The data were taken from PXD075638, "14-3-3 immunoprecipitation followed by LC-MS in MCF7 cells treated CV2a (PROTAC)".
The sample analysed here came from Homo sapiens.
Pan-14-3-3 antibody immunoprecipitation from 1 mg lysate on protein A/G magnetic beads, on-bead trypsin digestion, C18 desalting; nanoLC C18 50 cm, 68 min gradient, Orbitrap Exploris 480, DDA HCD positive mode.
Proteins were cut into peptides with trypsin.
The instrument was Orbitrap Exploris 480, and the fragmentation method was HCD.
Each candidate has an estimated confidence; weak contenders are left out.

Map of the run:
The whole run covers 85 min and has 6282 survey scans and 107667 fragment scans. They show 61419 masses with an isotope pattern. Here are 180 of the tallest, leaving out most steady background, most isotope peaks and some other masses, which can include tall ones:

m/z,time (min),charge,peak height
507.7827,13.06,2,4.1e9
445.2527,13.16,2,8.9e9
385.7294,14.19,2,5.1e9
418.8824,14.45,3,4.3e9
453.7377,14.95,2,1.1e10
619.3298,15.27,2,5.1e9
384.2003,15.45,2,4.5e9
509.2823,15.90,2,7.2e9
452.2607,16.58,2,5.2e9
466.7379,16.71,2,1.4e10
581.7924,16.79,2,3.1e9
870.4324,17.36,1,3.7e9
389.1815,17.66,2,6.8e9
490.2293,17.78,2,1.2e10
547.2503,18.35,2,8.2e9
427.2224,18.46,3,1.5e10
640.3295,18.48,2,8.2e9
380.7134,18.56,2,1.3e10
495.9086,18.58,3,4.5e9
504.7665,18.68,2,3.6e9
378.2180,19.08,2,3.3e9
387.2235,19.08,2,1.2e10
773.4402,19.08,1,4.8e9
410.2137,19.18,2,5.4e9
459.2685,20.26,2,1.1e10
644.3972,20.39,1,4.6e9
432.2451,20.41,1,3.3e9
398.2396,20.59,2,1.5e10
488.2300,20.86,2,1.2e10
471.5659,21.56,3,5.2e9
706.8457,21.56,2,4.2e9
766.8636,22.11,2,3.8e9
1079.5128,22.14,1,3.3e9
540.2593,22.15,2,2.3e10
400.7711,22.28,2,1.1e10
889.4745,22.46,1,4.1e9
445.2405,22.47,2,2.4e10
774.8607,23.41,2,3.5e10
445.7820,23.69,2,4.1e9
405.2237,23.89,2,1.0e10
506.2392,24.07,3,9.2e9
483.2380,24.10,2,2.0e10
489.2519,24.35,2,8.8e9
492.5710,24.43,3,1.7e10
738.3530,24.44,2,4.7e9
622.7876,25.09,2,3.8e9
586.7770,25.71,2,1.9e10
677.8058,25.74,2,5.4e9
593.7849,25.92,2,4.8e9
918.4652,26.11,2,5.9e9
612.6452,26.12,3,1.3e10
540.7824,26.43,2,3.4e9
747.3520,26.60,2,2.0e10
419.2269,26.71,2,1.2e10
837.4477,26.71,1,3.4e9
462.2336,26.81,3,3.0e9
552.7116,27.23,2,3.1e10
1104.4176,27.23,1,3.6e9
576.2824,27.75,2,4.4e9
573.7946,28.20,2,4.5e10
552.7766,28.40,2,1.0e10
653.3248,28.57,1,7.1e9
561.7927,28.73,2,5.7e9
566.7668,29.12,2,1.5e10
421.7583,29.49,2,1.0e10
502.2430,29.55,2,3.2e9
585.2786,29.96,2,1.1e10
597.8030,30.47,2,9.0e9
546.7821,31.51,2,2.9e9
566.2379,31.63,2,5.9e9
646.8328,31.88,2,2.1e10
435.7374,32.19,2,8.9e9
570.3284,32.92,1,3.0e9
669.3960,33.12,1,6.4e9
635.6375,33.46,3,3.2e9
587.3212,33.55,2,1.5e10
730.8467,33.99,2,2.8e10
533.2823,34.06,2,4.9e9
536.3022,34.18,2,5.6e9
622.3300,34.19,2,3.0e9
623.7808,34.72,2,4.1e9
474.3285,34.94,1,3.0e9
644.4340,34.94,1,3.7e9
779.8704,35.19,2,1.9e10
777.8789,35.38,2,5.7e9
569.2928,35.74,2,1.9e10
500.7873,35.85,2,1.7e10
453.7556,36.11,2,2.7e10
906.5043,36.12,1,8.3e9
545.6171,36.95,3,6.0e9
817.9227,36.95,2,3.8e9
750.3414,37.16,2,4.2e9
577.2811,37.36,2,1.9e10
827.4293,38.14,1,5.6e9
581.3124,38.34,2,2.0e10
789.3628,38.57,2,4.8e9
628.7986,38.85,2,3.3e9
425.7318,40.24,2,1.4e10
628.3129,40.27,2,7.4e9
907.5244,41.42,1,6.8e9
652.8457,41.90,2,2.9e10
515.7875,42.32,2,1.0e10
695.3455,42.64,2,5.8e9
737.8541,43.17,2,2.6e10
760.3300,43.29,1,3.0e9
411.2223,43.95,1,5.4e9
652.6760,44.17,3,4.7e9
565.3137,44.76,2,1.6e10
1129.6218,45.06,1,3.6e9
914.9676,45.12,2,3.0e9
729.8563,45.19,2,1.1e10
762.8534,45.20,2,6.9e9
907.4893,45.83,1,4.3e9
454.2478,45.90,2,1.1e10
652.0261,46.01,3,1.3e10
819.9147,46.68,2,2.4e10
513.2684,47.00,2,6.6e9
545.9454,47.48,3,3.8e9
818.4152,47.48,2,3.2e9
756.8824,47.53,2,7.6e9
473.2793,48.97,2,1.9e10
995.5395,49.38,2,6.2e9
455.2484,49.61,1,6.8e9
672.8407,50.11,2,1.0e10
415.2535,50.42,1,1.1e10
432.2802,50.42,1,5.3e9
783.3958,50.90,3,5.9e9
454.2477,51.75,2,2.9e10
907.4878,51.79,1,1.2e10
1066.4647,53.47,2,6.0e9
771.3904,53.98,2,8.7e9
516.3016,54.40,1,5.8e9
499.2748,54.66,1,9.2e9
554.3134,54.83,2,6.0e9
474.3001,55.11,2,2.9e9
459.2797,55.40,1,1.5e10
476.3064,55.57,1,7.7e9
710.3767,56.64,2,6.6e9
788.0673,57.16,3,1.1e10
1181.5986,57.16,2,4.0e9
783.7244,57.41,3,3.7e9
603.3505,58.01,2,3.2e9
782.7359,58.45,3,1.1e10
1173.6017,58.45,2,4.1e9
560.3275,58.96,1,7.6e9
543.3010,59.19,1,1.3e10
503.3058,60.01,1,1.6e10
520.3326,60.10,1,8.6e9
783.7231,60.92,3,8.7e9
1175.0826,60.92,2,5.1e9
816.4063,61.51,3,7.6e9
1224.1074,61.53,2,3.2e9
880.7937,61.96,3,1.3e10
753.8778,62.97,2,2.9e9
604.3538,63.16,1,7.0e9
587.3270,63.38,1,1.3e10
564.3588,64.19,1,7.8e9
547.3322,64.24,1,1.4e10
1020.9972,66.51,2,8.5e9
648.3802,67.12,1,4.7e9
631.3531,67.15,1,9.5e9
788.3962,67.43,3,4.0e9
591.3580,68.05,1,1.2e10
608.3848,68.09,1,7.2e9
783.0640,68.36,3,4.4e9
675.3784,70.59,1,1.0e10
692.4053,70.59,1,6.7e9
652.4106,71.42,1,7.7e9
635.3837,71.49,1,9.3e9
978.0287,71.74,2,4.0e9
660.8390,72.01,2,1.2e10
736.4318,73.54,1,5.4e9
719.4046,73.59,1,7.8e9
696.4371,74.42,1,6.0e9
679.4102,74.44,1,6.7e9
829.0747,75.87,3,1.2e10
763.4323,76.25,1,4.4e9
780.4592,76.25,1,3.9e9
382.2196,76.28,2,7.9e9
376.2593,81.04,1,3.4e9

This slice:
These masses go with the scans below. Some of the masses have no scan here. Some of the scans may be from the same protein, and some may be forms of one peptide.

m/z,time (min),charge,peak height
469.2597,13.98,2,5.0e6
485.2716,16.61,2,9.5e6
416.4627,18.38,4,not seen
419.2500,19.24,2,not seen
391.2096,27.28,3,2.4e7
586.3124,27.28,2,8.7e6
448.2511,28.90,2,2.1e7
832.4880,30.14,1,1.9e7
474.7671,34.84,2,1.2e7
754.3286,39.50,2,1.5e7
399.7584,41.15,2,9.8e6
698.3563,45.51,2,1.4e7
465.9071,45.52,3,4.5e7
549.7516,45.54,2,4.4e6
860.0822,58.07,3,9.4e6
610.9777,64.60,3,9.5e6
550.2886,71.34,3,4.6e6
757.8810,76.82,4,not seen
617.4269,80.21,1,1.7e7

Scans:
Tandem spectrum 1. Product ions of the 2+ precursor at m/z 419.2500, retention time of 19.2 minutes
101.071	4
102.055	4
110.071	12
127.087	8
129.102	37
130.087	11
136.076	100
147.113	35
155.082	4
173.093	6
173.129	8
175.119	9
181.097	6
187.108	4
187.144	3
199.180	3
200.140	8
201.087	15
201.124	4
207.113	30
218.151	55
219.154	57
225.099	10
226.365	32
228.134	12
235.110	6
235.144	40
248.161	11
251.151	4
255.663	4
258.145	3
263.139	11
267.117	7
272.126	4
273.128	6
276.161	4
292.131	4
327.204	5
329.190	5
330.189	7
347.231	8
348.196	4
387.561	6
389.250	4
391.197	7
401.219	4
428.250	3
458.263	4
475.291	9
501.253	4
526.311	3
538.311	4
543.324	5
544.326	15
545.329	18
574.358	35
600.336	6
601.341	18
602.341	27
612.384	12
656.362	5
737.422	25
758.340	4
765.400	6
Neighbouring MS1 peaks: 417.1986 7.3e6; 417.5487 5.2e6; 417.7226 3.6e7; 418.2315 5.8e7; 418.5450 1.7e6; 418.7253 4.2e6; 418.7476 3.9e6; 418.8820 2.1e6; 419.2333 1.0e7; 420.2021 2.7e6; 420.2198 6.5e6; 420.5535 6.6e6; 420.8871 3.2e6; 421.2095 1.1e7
Peak labels:
101.071,Q immonium
129.102,y1-H2O
130.087,y1-NH3
136.076,Y immonium
147.113,y1
235.144,a2
248.161,y2
263.139,b2
327.204,internal-VQV
347.231,y3
391.197,internal-YVQ
428.250,internal-VQVT
458.263,y4-NH3
475.291,y4
574.358,y5
737.422,y6
Candidate peptides:
* VYVQVTK as its M+1 isotope, probability 0.99
Protein: Intermembrane lipid transfer protein VPS13D (VPS13D, Q5THJ4)

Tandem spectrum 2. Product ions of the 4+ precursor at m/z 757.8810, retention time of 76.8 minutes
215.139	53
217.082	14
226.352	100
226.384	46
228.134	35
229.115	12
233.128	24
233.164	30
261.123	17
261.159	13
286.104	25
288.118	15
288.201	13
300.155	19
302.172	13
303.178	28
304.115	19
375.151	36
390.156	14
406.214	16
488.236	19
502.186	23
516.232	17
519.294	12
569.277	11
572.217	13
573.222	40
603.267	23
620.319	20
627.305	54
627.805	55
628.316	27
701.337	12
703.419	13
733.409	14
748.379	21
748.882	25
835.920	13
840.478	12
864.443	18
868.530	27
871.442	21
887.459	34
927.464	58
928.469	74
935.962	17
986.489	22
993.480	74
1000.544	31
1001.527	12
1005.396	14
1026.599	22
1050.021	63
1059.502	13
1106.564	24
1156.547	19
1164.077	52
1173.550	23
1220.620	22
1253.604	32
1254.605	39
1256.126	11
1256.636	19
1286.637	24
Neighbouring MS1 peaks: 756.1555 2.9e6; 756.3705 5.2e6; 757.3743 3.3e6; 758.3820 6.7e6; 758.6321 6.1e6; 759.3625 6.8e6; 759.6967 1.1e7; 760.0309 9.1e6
Peak labels:
215.139,b2
261.123,y2-NH3
286.104,internal-SSE-H2O
288.118,internal-SEA
300.155,internal-ALD
302.172,b3
304.115,internal-SSE
375.151,internal-SSEA
406.214,y3
519.294,y4
703.419,y6
835.920,y14^2
840.478,y7
871.442,y15^2
935.962,y16^2
993.480,y17^2
1050.021,y18^2
1106.564,y19^2
1164.077,y20^2
1220.620,y21^2
1256.126,y22^2
1256.636,y22^2+i
Candidate peptides:
* TISSEALDILDEAC(cam)EDKANLHALIQMK, probability 0.99
Protein: Rapamycin-insensitive companion of mTOR (RICTOR, Q6R327)

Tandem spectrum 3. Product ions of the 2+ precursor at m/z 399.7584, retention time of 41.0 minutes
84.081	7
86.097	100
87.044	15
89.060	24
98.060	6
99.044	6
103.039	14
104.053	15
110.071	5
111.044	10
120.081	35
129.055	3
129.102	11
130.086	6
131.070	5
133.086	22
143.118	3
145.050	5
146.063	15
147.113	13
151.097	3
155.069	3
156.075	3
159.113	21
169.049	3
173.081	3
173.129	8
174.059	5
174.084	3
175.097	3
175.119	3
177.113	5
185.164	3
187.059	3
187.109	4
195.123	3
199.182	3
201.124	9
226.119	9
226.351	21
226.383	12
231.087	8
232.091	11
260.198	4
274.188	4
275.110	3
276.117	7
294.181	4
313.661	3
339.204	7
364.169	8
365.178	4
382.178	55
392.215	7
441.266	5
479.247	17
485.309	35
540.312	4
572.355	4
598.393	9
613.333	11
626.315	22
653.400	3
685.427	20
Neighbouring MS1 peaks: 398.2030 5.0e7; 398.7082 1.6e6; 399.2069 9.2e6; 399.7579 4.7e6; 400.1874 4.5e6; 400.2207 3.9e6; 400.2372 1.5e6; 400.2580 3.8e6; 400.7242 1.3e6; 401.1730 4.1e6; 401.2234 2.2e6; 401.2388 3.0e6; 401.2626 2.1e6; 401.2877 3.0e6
Peak labels:
84.081,K-NH3 immonium
86.097,L/I immonium
129.102,y1-H2O
130.086,y1-NH3
147.113,y1
173.129,a2
201.124,b2
260.198,y2
339.204,internal-IPQ
485.309,y4
598.393,y5
685.427,y6
Candidate peptides:
* ISIPQIK, probability 0.98
Protein: Intermembrane lipid transfer protein VPS13D (VPS13D, Q5THJ4)

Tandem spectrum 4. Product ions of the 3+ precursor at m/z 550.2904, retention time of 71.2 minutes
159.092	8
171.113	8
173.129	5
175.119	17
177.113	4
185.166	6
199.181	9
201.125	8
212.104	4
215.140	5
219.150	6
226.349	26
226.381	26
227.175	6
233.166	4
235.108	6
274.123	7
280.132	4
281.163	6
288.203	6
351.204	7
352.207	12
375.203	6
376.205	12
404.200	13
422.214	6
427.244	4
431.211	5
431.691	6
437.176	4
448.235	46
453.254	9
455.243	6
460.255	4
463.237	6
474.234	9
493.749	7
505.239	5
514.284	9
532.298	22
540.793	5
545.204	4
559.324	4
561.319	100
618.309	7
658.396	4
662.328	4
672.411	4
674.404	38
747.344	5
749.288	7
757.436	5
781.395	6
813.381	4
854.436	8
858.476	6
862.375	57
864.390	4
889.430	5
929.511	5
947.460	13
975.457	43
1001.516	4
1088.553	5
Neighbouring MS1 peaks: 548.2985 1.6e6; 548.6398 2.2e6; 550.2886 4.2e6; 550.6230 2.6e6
Peak labels:
171.113,b2
175.119,y1
199.181,internal-II-CO
227.175,internal-II
274.123,internal-IC(cam)
281.163,y4^2
288.203,y2
427.244,a4
431.211,y3-NH3
431.691,b7^2
448.235,y3
455.243,b4
545.204,internal-HYED
561.319,y4
618.309,b5
674.404,y5
747.344,b6
862.375,b7
947.460,a8
975.457,b8
1088.553,b9
Candidate peptides:
* LGFHYEDIIIC(cam)LR, probability 0.99
Protein: Rapamycin-insensitive companion of mTOR (RICTOR, Q6R327)

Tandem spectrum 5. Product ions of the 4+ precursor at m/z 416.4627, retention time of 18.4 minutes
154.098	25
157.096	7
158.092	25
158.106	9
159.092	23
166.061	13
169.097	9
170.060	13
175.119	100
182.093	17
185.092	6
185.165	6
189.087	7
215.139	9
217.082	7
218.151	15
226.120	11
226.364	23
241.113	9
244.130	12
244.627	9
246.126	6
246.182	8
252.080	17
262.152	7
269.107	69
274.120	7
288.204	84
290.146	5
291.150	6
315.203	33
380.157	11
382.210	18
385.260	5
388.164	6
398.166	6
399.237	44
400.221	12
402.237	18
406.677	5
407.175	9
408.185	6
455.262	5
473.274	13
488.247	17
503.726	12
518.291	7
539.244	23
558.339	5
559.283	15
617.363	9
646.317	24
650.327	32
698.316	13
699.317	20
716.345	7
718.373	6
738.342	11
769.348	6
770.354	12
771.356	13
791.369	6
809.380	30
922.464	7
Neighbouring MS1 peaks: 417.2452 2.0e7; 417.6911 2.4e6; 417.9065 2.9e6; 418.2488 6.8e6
Peak labels:
158.106,y3^2
218.151,y2
241.113,a2
269.107,b2
315.203,y3
402.237,y4
455.262,y5-H2O
473.274,y5
503.726,b9^2
539.244,b10^2
Candidate peptides:
* MHPSLSHSEALASPAK, probability 0.90
Protein: Rapamycin-insensitive companion of mTOR (RICTOR, Q6R327)

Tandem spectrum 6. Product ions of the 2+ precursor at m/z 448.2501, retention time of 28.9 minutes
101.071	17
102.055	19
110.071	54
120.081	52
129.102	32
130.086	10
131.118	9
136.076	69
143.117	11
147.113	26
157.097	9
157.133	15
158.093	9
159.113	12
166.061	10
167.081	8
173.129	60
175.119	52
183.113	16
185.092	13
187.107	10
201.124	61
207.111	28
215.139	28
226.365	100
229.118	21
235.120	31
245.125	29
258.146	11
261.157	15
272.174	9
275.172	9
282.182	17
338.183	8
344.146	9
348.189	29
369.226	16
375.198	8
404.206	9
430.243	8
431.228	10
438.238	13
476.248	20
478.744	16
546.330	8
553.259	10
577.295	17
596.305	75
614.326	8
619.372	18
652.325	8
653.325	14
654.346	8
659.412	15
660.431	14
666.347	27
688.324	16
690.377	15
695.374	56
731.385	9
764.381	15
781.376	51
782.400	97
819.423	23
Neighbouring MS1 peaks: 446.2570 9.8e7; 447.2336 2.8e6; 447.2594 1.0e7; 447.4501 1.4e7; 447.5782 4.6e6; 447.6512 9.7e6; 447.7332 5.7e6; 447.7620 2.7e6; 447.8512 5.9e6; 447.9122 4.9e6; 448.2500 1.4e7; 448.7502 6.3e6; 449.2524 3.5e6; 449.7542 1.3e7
Peak labels:
120.081,F immonium
129.102,y1-H2O
130.086,y1-NH3
147.113,y1
173.129,a2
183.113,b2-H2O
201.124,b2
261.157,y2
282.182,b3-H2O
348.189,y3
431.228,y4-H2O
596.305,y5
695.374,y6
782.400,y7
Candidate peptides:
* LSVFTSNK, probability 0.99
Protein: Intermembrane lipid transfer protein VPS13D (VPS13D, Q5THJ4)

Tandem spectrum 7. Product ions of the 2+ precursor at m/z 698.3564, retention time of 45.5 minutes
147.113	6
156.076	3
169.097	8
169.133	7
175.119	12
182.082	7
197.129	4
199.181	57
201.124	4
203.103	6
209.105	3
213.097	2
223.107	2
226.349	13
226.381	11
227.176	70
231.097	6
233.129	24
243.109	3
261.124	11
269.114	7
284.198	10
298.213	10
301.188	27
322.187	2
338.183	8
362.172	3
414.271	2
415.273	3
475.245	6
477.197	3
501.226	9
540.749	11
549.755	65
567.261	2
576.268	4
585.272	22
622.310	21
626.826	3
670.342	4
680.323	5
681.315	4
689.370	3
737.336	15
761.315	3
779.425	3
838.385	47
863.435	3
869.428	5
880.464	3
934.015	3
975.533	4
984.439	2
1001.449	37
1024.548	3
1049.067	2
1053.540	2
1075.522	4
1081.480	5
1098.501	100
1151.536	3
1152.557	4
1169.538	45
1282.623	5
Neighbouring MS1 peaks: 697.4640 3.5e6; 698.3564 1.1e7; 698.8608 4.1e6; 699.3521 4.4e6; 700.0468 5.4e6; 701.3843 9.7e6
Peak labels:
169.097,internal-AP
175.119,y1
199.181,a2
227.176,b2
233.129,internal-PY-CO
261.124,internal-PY
298.213,b3
338.183,y2
362.172,internal-PYT
475.245,y3
477.197,internal-PYTD
501.226,y7^2
540.749,y8-H2O^2
549.755,y8^2
576.268,y9-H2O^2
585.272,y9^2
622.310,y4
737.336,y5
838.385,y6
1001.449,y7
1081.480,y8-NH3
1098.501,y8
1151.536,y9-H2O
1169.538,y9
1282.623,y10
Candidate peptides:
* ILAPYTDFHYR, probability 0.99
Protein: Rapamycin-insensitive companion of mTOR (RICTOR, Q6R327)

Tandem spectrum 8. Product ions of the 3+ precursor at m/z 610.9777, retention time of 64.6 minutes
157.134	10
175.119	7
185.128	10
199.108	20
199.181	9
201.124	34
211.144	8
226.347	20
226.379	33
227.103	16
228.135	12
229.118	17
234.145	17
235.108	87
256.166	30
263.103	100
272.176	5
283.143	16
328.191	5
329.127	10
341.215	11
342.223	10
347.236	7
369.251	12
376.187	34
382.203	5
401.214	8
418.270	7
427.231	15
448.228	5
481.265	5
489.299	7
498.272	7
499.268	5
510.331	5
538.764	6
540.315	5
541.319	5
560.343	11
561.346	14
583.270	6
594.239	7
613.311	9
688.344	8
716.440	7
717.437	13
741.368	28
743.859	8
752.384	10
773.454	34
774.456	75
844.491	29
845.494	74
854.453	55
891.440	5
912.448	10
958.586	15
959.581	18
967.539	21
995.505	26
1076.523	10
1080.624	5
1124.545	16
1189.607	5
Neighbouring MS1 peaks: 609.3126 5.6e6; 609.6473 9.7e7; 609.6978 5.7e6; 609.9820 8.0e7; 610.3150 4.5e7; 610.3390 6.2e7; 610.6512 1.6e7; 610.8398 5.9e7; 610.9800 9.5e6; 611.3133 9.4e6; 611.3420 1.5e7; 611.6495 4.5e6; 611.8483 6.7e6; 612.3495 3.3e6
Peak labels:
175.119,y1
201.124,a2
229.118,b2
328.191,b3
401.214,y3
538.764,y10^2
688.344,y12^2
743.859,y13-NH3^2
752.384,y13^2
891.440,y8
1076.523,y10
1189.607,y11
Candidate peptides:
* DIVQWLNASSGMKPER, probability 0.90
Protein: Rapamycin-insensitive companion of mTOR (RICTOR, Q6R327)
Apparently also in the isolation window: DFLAGGVAAAISK/2 at m/z 610.34, with y2 234.145, b2 263.103, b3 376.187, y4 418.270, y6 560.343, y9 773.454, y10 844.491

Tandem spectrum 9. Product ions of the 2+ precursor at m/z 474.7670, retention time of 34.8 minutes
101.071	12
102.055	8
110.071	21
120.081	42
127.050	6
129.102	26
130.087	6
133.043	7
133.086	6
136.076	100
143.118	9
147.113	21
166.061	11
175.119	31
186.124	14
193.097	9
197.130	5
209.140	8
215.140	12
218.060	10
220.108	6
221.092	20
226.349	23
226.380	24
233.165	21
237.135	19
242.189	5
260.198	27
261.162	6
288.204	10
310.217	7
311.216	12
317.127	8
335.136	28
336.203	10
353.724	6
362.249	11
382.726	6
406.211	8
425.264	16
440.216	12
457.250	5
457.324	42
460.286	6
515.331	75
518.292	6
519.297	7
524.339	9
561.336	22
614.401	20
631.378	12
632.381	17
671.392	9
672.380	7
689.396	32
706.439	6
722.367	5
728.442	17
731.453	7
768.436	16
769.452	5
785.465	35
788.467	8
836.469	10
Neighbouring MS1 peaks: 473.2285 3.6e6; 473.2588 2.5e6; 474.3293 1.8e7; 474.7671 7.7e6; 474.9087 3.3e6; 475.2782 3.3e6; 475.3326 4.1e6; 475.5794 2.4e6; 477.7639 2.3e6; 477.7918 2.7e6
Peak labels:
136.076,Y immonium
175.119,y1
193.097,a2
221.092,b2
288.204,y2
317.127,b3-H2O
335.136,b3
515.331,y5
614.401,y6
728.442,y7
768.436,y8-NH3
785.465,y8
Candidate peptides:
* YGNVGGLIR, probability 0.99
Protein: Intermembrane lipid transfer protein VPS13D (VPS13D, Q5THJ4)

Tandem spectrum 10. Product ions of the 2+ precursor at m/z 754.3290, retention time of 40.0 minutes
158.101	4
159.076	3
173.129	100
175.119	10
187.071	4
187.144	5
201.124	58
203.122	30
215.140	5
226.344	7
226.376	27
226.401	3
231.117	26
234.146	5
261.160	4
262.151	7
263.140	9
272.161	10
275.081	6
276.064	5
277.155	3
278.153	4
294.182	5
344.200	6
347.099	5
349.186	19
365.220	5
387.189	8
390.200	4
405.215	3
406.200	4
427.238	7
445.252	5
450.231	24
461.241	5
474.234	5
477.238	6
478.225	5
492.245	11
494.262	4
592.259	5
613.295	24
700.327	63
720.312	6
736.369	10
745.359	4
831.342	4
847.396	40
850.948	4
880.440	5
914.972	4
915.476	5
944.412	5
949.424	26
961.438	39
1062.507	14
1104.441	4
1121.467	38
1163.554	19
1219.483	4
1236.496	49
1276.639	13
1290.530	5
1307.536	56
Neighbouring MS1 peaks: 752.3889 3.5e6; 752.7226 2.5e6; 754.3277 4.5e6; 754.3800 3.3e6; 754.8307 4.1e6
Peak labels:
159.076,internal-AD-CO
173.129,a2
175.119,y1
187.071,internal-AD
201.124,b2
262.151,y2
272.161,b3
275.081,internal-C(cam)N
276.064,internal-DC(cam)
347.099,internal-ADC(cam)
349.186,y3
387.189,b4
450.231,y4
613.295,y5
700.327,y6
847.396,y7
944.412,y8-NH3
961.438,y8
1104.441,y9-NH3
1121.467,y9
1236.496,y10
1307.536,y11
Candidate peptides:
* SLADC(cam)NFSYTSSR, probability 0.99
Protein: Rapamycin-insensitive companion of mTOR (RICTOR, Q6R327)

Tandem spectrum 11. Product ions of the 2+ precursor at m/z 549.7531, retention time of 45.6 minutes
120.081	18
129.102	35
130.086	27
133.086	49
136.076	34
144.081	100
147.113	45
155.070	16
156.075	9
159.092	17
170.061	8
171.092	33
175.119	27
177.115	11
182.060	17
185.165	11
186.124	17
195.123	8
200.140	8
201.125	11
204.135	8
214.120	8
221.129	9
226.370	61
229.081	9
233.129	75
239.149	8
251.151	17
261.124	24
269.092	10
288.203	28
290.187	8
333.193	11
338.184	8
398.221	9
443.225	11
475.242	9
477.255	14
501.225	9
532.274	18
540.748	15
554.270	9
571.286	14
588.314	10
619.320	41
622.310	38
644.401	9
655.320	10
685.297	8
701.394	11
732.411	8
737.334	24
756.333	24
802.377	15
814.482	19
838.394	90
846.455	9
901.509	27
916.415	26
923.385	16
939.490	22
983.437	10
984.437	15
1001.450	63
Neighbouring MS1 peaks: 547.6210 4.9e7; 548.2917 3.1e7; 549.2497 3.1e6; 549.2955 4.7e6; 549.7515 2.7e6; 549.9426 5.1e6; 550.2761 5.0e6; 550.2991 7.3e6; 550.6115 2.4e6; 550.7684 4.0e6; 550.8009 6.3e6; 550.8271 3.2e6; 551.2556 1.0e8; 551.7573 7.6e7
Relative to scan 7, this peptide measures about 297.21 Da lighter. The peaks in common include scan 7's y1, y2, y3, y4, y5, y6, y7 and y7^2.
Peak labels:
120.081,F immonium
136.076,Y immonium
175.119,y1
233.129,a2
261.124,b2
338.184,y2
475.242,y3
501.225,y7^2
540.748,precursor-H2O^2
622.310,y4
737.334,y5
838.394,y6
983.437,y7-H2O
1001.450,y7
Candidate peptides:
* PYTDFHYR, probability 0.99
Protein: Rapamycin-insensitive companion of mTOR (RICTOR, Q6R327)

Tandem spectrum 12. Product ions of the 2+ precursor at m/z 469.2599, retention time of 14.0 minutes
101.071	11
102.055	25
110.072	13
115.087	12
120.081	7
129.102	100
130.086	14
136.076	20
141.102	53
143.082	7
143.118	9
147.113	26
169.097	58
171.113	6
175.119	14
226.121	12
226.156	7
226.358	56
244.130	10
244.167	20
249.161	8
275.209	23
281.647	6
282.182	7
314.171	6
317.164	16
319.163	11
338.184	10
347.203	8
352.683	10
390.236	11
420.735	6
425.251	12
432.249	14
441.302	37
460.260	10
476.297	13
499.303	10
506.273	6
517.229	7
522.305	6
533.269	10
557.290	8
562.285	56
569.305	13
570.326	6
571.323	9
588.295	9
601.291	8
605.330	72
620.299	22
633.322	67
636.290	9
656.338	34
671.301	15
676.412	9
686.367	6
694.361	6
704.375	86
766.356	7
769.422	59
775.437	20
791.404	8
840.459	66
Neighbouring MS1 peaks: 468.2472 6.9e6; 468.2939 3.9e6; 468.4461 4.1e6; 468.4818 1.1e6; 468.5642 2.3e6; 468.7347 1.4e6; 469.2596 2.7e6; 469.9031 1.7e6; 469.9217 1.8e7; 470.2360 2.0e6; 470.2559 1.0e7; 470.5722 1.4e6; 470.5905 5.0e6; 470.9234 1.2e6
Peak labels:
110.072,H immonium
129.102,y1-H2O
130.086,y1-NH3
141.102,a2
147.113,y1
169.097,b2
244.130,y2-H2O
282.182,b3
319.163,y3
338.184,internal-LSH
420.735,y8^2
432.249,y4
506.273,b5
569.305,y5
656.338,y6
769.422,y7
791.404,b8
840.459,y8
Candidate peptides:
* PALSHLGDK, probability 0.99
Protein: Rapamycin-insensitive companion of mTOR (RICTOR, Q6R327)

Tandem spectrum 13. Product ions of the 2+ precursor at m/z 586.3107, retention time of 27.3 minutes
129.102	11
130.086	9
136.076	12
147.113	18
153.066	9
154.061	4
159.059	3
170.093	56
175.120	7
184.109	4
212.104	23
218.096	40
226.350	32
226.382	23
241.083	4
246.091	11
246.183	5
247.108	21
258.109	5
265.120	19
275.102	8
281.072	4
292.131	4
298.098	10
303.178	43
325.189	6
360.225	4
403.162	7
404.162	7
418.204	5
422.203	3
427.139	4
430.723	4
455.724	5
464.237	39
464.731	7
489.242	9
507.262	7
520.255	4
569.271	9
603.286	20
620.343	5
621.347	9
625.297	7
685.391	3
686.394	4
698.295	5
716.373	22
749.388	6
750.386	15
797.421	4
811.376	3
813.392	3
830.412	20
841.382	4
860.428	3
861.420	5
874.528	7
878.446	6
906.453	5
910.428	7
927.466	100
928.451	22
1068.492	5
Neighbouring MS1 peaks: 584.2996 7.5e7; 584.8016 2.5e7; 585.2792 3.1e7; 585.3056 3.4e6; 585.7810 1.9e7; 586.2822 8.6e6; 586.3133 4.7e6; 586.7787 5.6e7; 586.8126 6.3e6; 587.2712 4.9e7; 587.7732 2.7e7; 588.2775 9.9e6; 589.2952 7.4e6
Peak labels:
129.102,y1-H2O
130.086,y1-NH3
147.113,y1
298.098,b2
427.139,b3
698.295,b6
811.376,b7
874.528,y8
Candidate peptides:
* C(cam)HETGLLTIK, probability 0.90
Protein: Rapamycin-insensitive companion of mTOR (RICTOR, Q6R327)
Apparently also in the isolation window: EYQELM(ox)NVK/2 at m/z 585.28, with y2 246.183, y3 360.225, y4 507.262, y5 620.343, y6 749.388

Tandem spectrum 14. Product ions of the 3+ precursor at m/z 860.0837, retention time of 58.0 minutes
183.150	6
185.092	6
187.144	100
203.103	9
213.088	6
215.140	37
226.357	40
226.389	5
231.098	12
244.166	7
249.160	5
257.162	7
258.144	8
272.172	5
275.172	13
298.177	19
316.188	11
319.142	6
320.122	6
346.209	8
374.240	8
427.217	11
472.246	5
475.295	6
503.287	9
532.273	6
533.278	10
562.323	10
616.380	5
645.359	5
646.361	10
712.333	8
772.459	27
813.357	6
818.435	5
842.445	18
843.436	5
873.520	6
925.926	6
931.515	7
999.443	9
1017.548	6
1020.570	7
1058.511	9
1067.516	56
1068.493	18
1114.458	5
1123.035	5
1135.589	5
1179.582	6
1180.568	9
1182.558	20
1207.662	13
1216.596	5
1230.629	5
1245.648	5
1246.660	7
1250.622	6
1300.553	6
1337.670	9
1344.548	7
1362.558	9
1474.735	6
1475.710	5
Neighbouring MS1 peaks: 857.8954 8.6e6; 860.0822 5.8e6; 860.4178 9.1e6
Peak labels:
185.092,internal-PS
187.144,a2
203.103,internal-TE-CO
213.088,internal-TE-H2O
215.140,b2
231.098,internal-TE
257.162,y2-H2O
258.144,y2-NH3
275.172,y2
298.177,b3-H2O
316.188,b3
374.240,y3
427.217,b4-H2O
475.295,y4
562.323,y5
772.459,y7
873.520,y8
925.926,y16^2
1020.570,y9
1058.511,y19-H2O^2
1067.516,y19^2
1123.035,y20-H2O^2
1135.589,y10
1182.558,y21^2
1250.622,y11
1337.670,y12
1474.735,y13
Candidate peptides:
* TLTEPSVDFNHSDDFTPISTVQK, probability 0.99
Protein: Rapamycin-insensitive companion of mTOR (RICTOR, Q6R327)

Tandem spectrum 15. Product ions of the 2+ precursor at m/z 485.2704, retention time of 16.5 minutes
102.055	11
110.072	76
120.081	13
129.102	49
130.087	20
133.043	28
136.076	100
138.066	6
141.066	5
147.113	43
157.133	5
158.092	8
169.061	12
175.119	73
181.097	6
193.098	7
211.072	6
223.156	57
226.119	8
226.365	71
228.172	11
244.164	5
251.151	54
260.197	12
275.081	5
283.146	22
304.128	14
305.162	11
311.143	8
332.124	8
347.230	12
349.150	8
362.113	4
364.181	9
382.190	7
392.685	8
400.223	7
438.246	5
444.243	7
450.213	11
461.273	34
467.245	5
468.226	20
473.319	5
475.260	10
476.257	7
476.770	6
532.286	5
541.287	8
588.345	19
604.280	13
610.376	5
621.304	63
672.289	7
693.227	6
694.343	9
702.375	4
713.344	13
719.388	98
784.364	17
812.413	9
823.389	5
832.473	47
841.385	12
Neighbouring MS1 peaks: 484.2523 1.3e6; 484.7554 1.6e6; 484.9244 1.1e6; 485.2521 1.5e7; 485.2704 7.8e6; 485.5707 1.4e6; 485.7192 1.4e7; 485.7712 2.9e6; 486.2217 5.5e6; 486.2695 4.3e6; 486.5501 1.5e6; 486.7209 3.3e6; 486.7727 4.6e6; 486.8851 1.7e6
Peak labels:
110.072,H immonium
158.092,y1-NH3
175.119,y1
223.156,a2
251.151,b2
364.181,b3-H2O
382.190,b3
475.260,y4
476.257,precursor-H2O^2
588.345,y5
719.388,y6
832.473,y7
Candidate peptides:
* HLMITAQR, probability 0.99
Protein: Intermembrane lipid transfer protein VPS13D (VPS13D, Q5THJ4)
Apparently also in the isolation window: EGYC(cam)NSLK/2 at m/z 485.72, with y1 147.113, y2 260.197, y3 347.230, y4 461.273, y5 621.304, y6 784.364, y7 841.385

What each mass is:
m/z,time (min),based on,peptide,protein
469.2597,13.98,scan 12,PALSHLGDK,RICTOR
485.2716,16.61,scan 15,HLMITAQR,VPS13D
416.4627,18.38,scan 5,MHPSLSHSEALASPAK,RICTOR
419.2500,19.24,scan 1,VYVQVTK as its M+1 isotope,VPS13D
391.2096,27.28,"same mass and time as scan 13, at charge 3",C(cam)HETGLLTIK,RICTOR
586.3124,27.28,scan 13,C(cam)HETGLLTIK,RICTOR
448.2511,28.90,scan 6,LSVFTSNK,VPS13D
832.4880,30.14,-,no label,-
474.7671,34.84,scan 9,YGNVGGLIR,VPS13D
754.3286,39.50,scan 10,SLADC(cam)NFSYTSSR,RICTOR
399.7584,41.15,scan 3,ISIPQIK,VPS13D
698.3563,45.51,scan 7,ILAPYTDFHYR,RICTOR
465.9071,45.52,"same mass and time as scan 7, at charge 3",ILAPYTDFHYR,RICTOR
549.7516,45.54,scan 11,PYTDFHYR,RICTOR
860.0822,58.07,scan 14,TLTEPSVDFNHSDDFTPISTVQK,RICTOR
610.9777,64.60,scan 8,DIVQWLNASSGMKPER,RICTOR
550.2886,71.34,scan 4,LGFHYEDIIIC(cam)LR,RICTOR
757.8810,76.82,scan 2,TISSEALDILDEAC(cam)EDKANLHALIQMK,RICTOR
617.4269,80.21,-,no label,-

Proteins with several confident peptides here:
- Scans 1, 3, 6, 9 and 15: 5 peptides of Intermembrane lipid transfer protein VPS13D (VPS13D, Q5THJ4). These scans cover residues 3929-3936, 3990-4004, 4091-4099 and 4319-4325 of its 4388 residues.
- Scans 2, 4, 5, 7, 8, 10, 11, 12, 13 and 14: 10 peptides of Rapamycin-insensitive companion of mTOR (RICTOR, Q6R327). These scans cover residues 77-89, 253-263, 629-644, 765-800, 1133-1155, 1313-1325, 1341-1356 and 1631-1640 of its 1708 residues.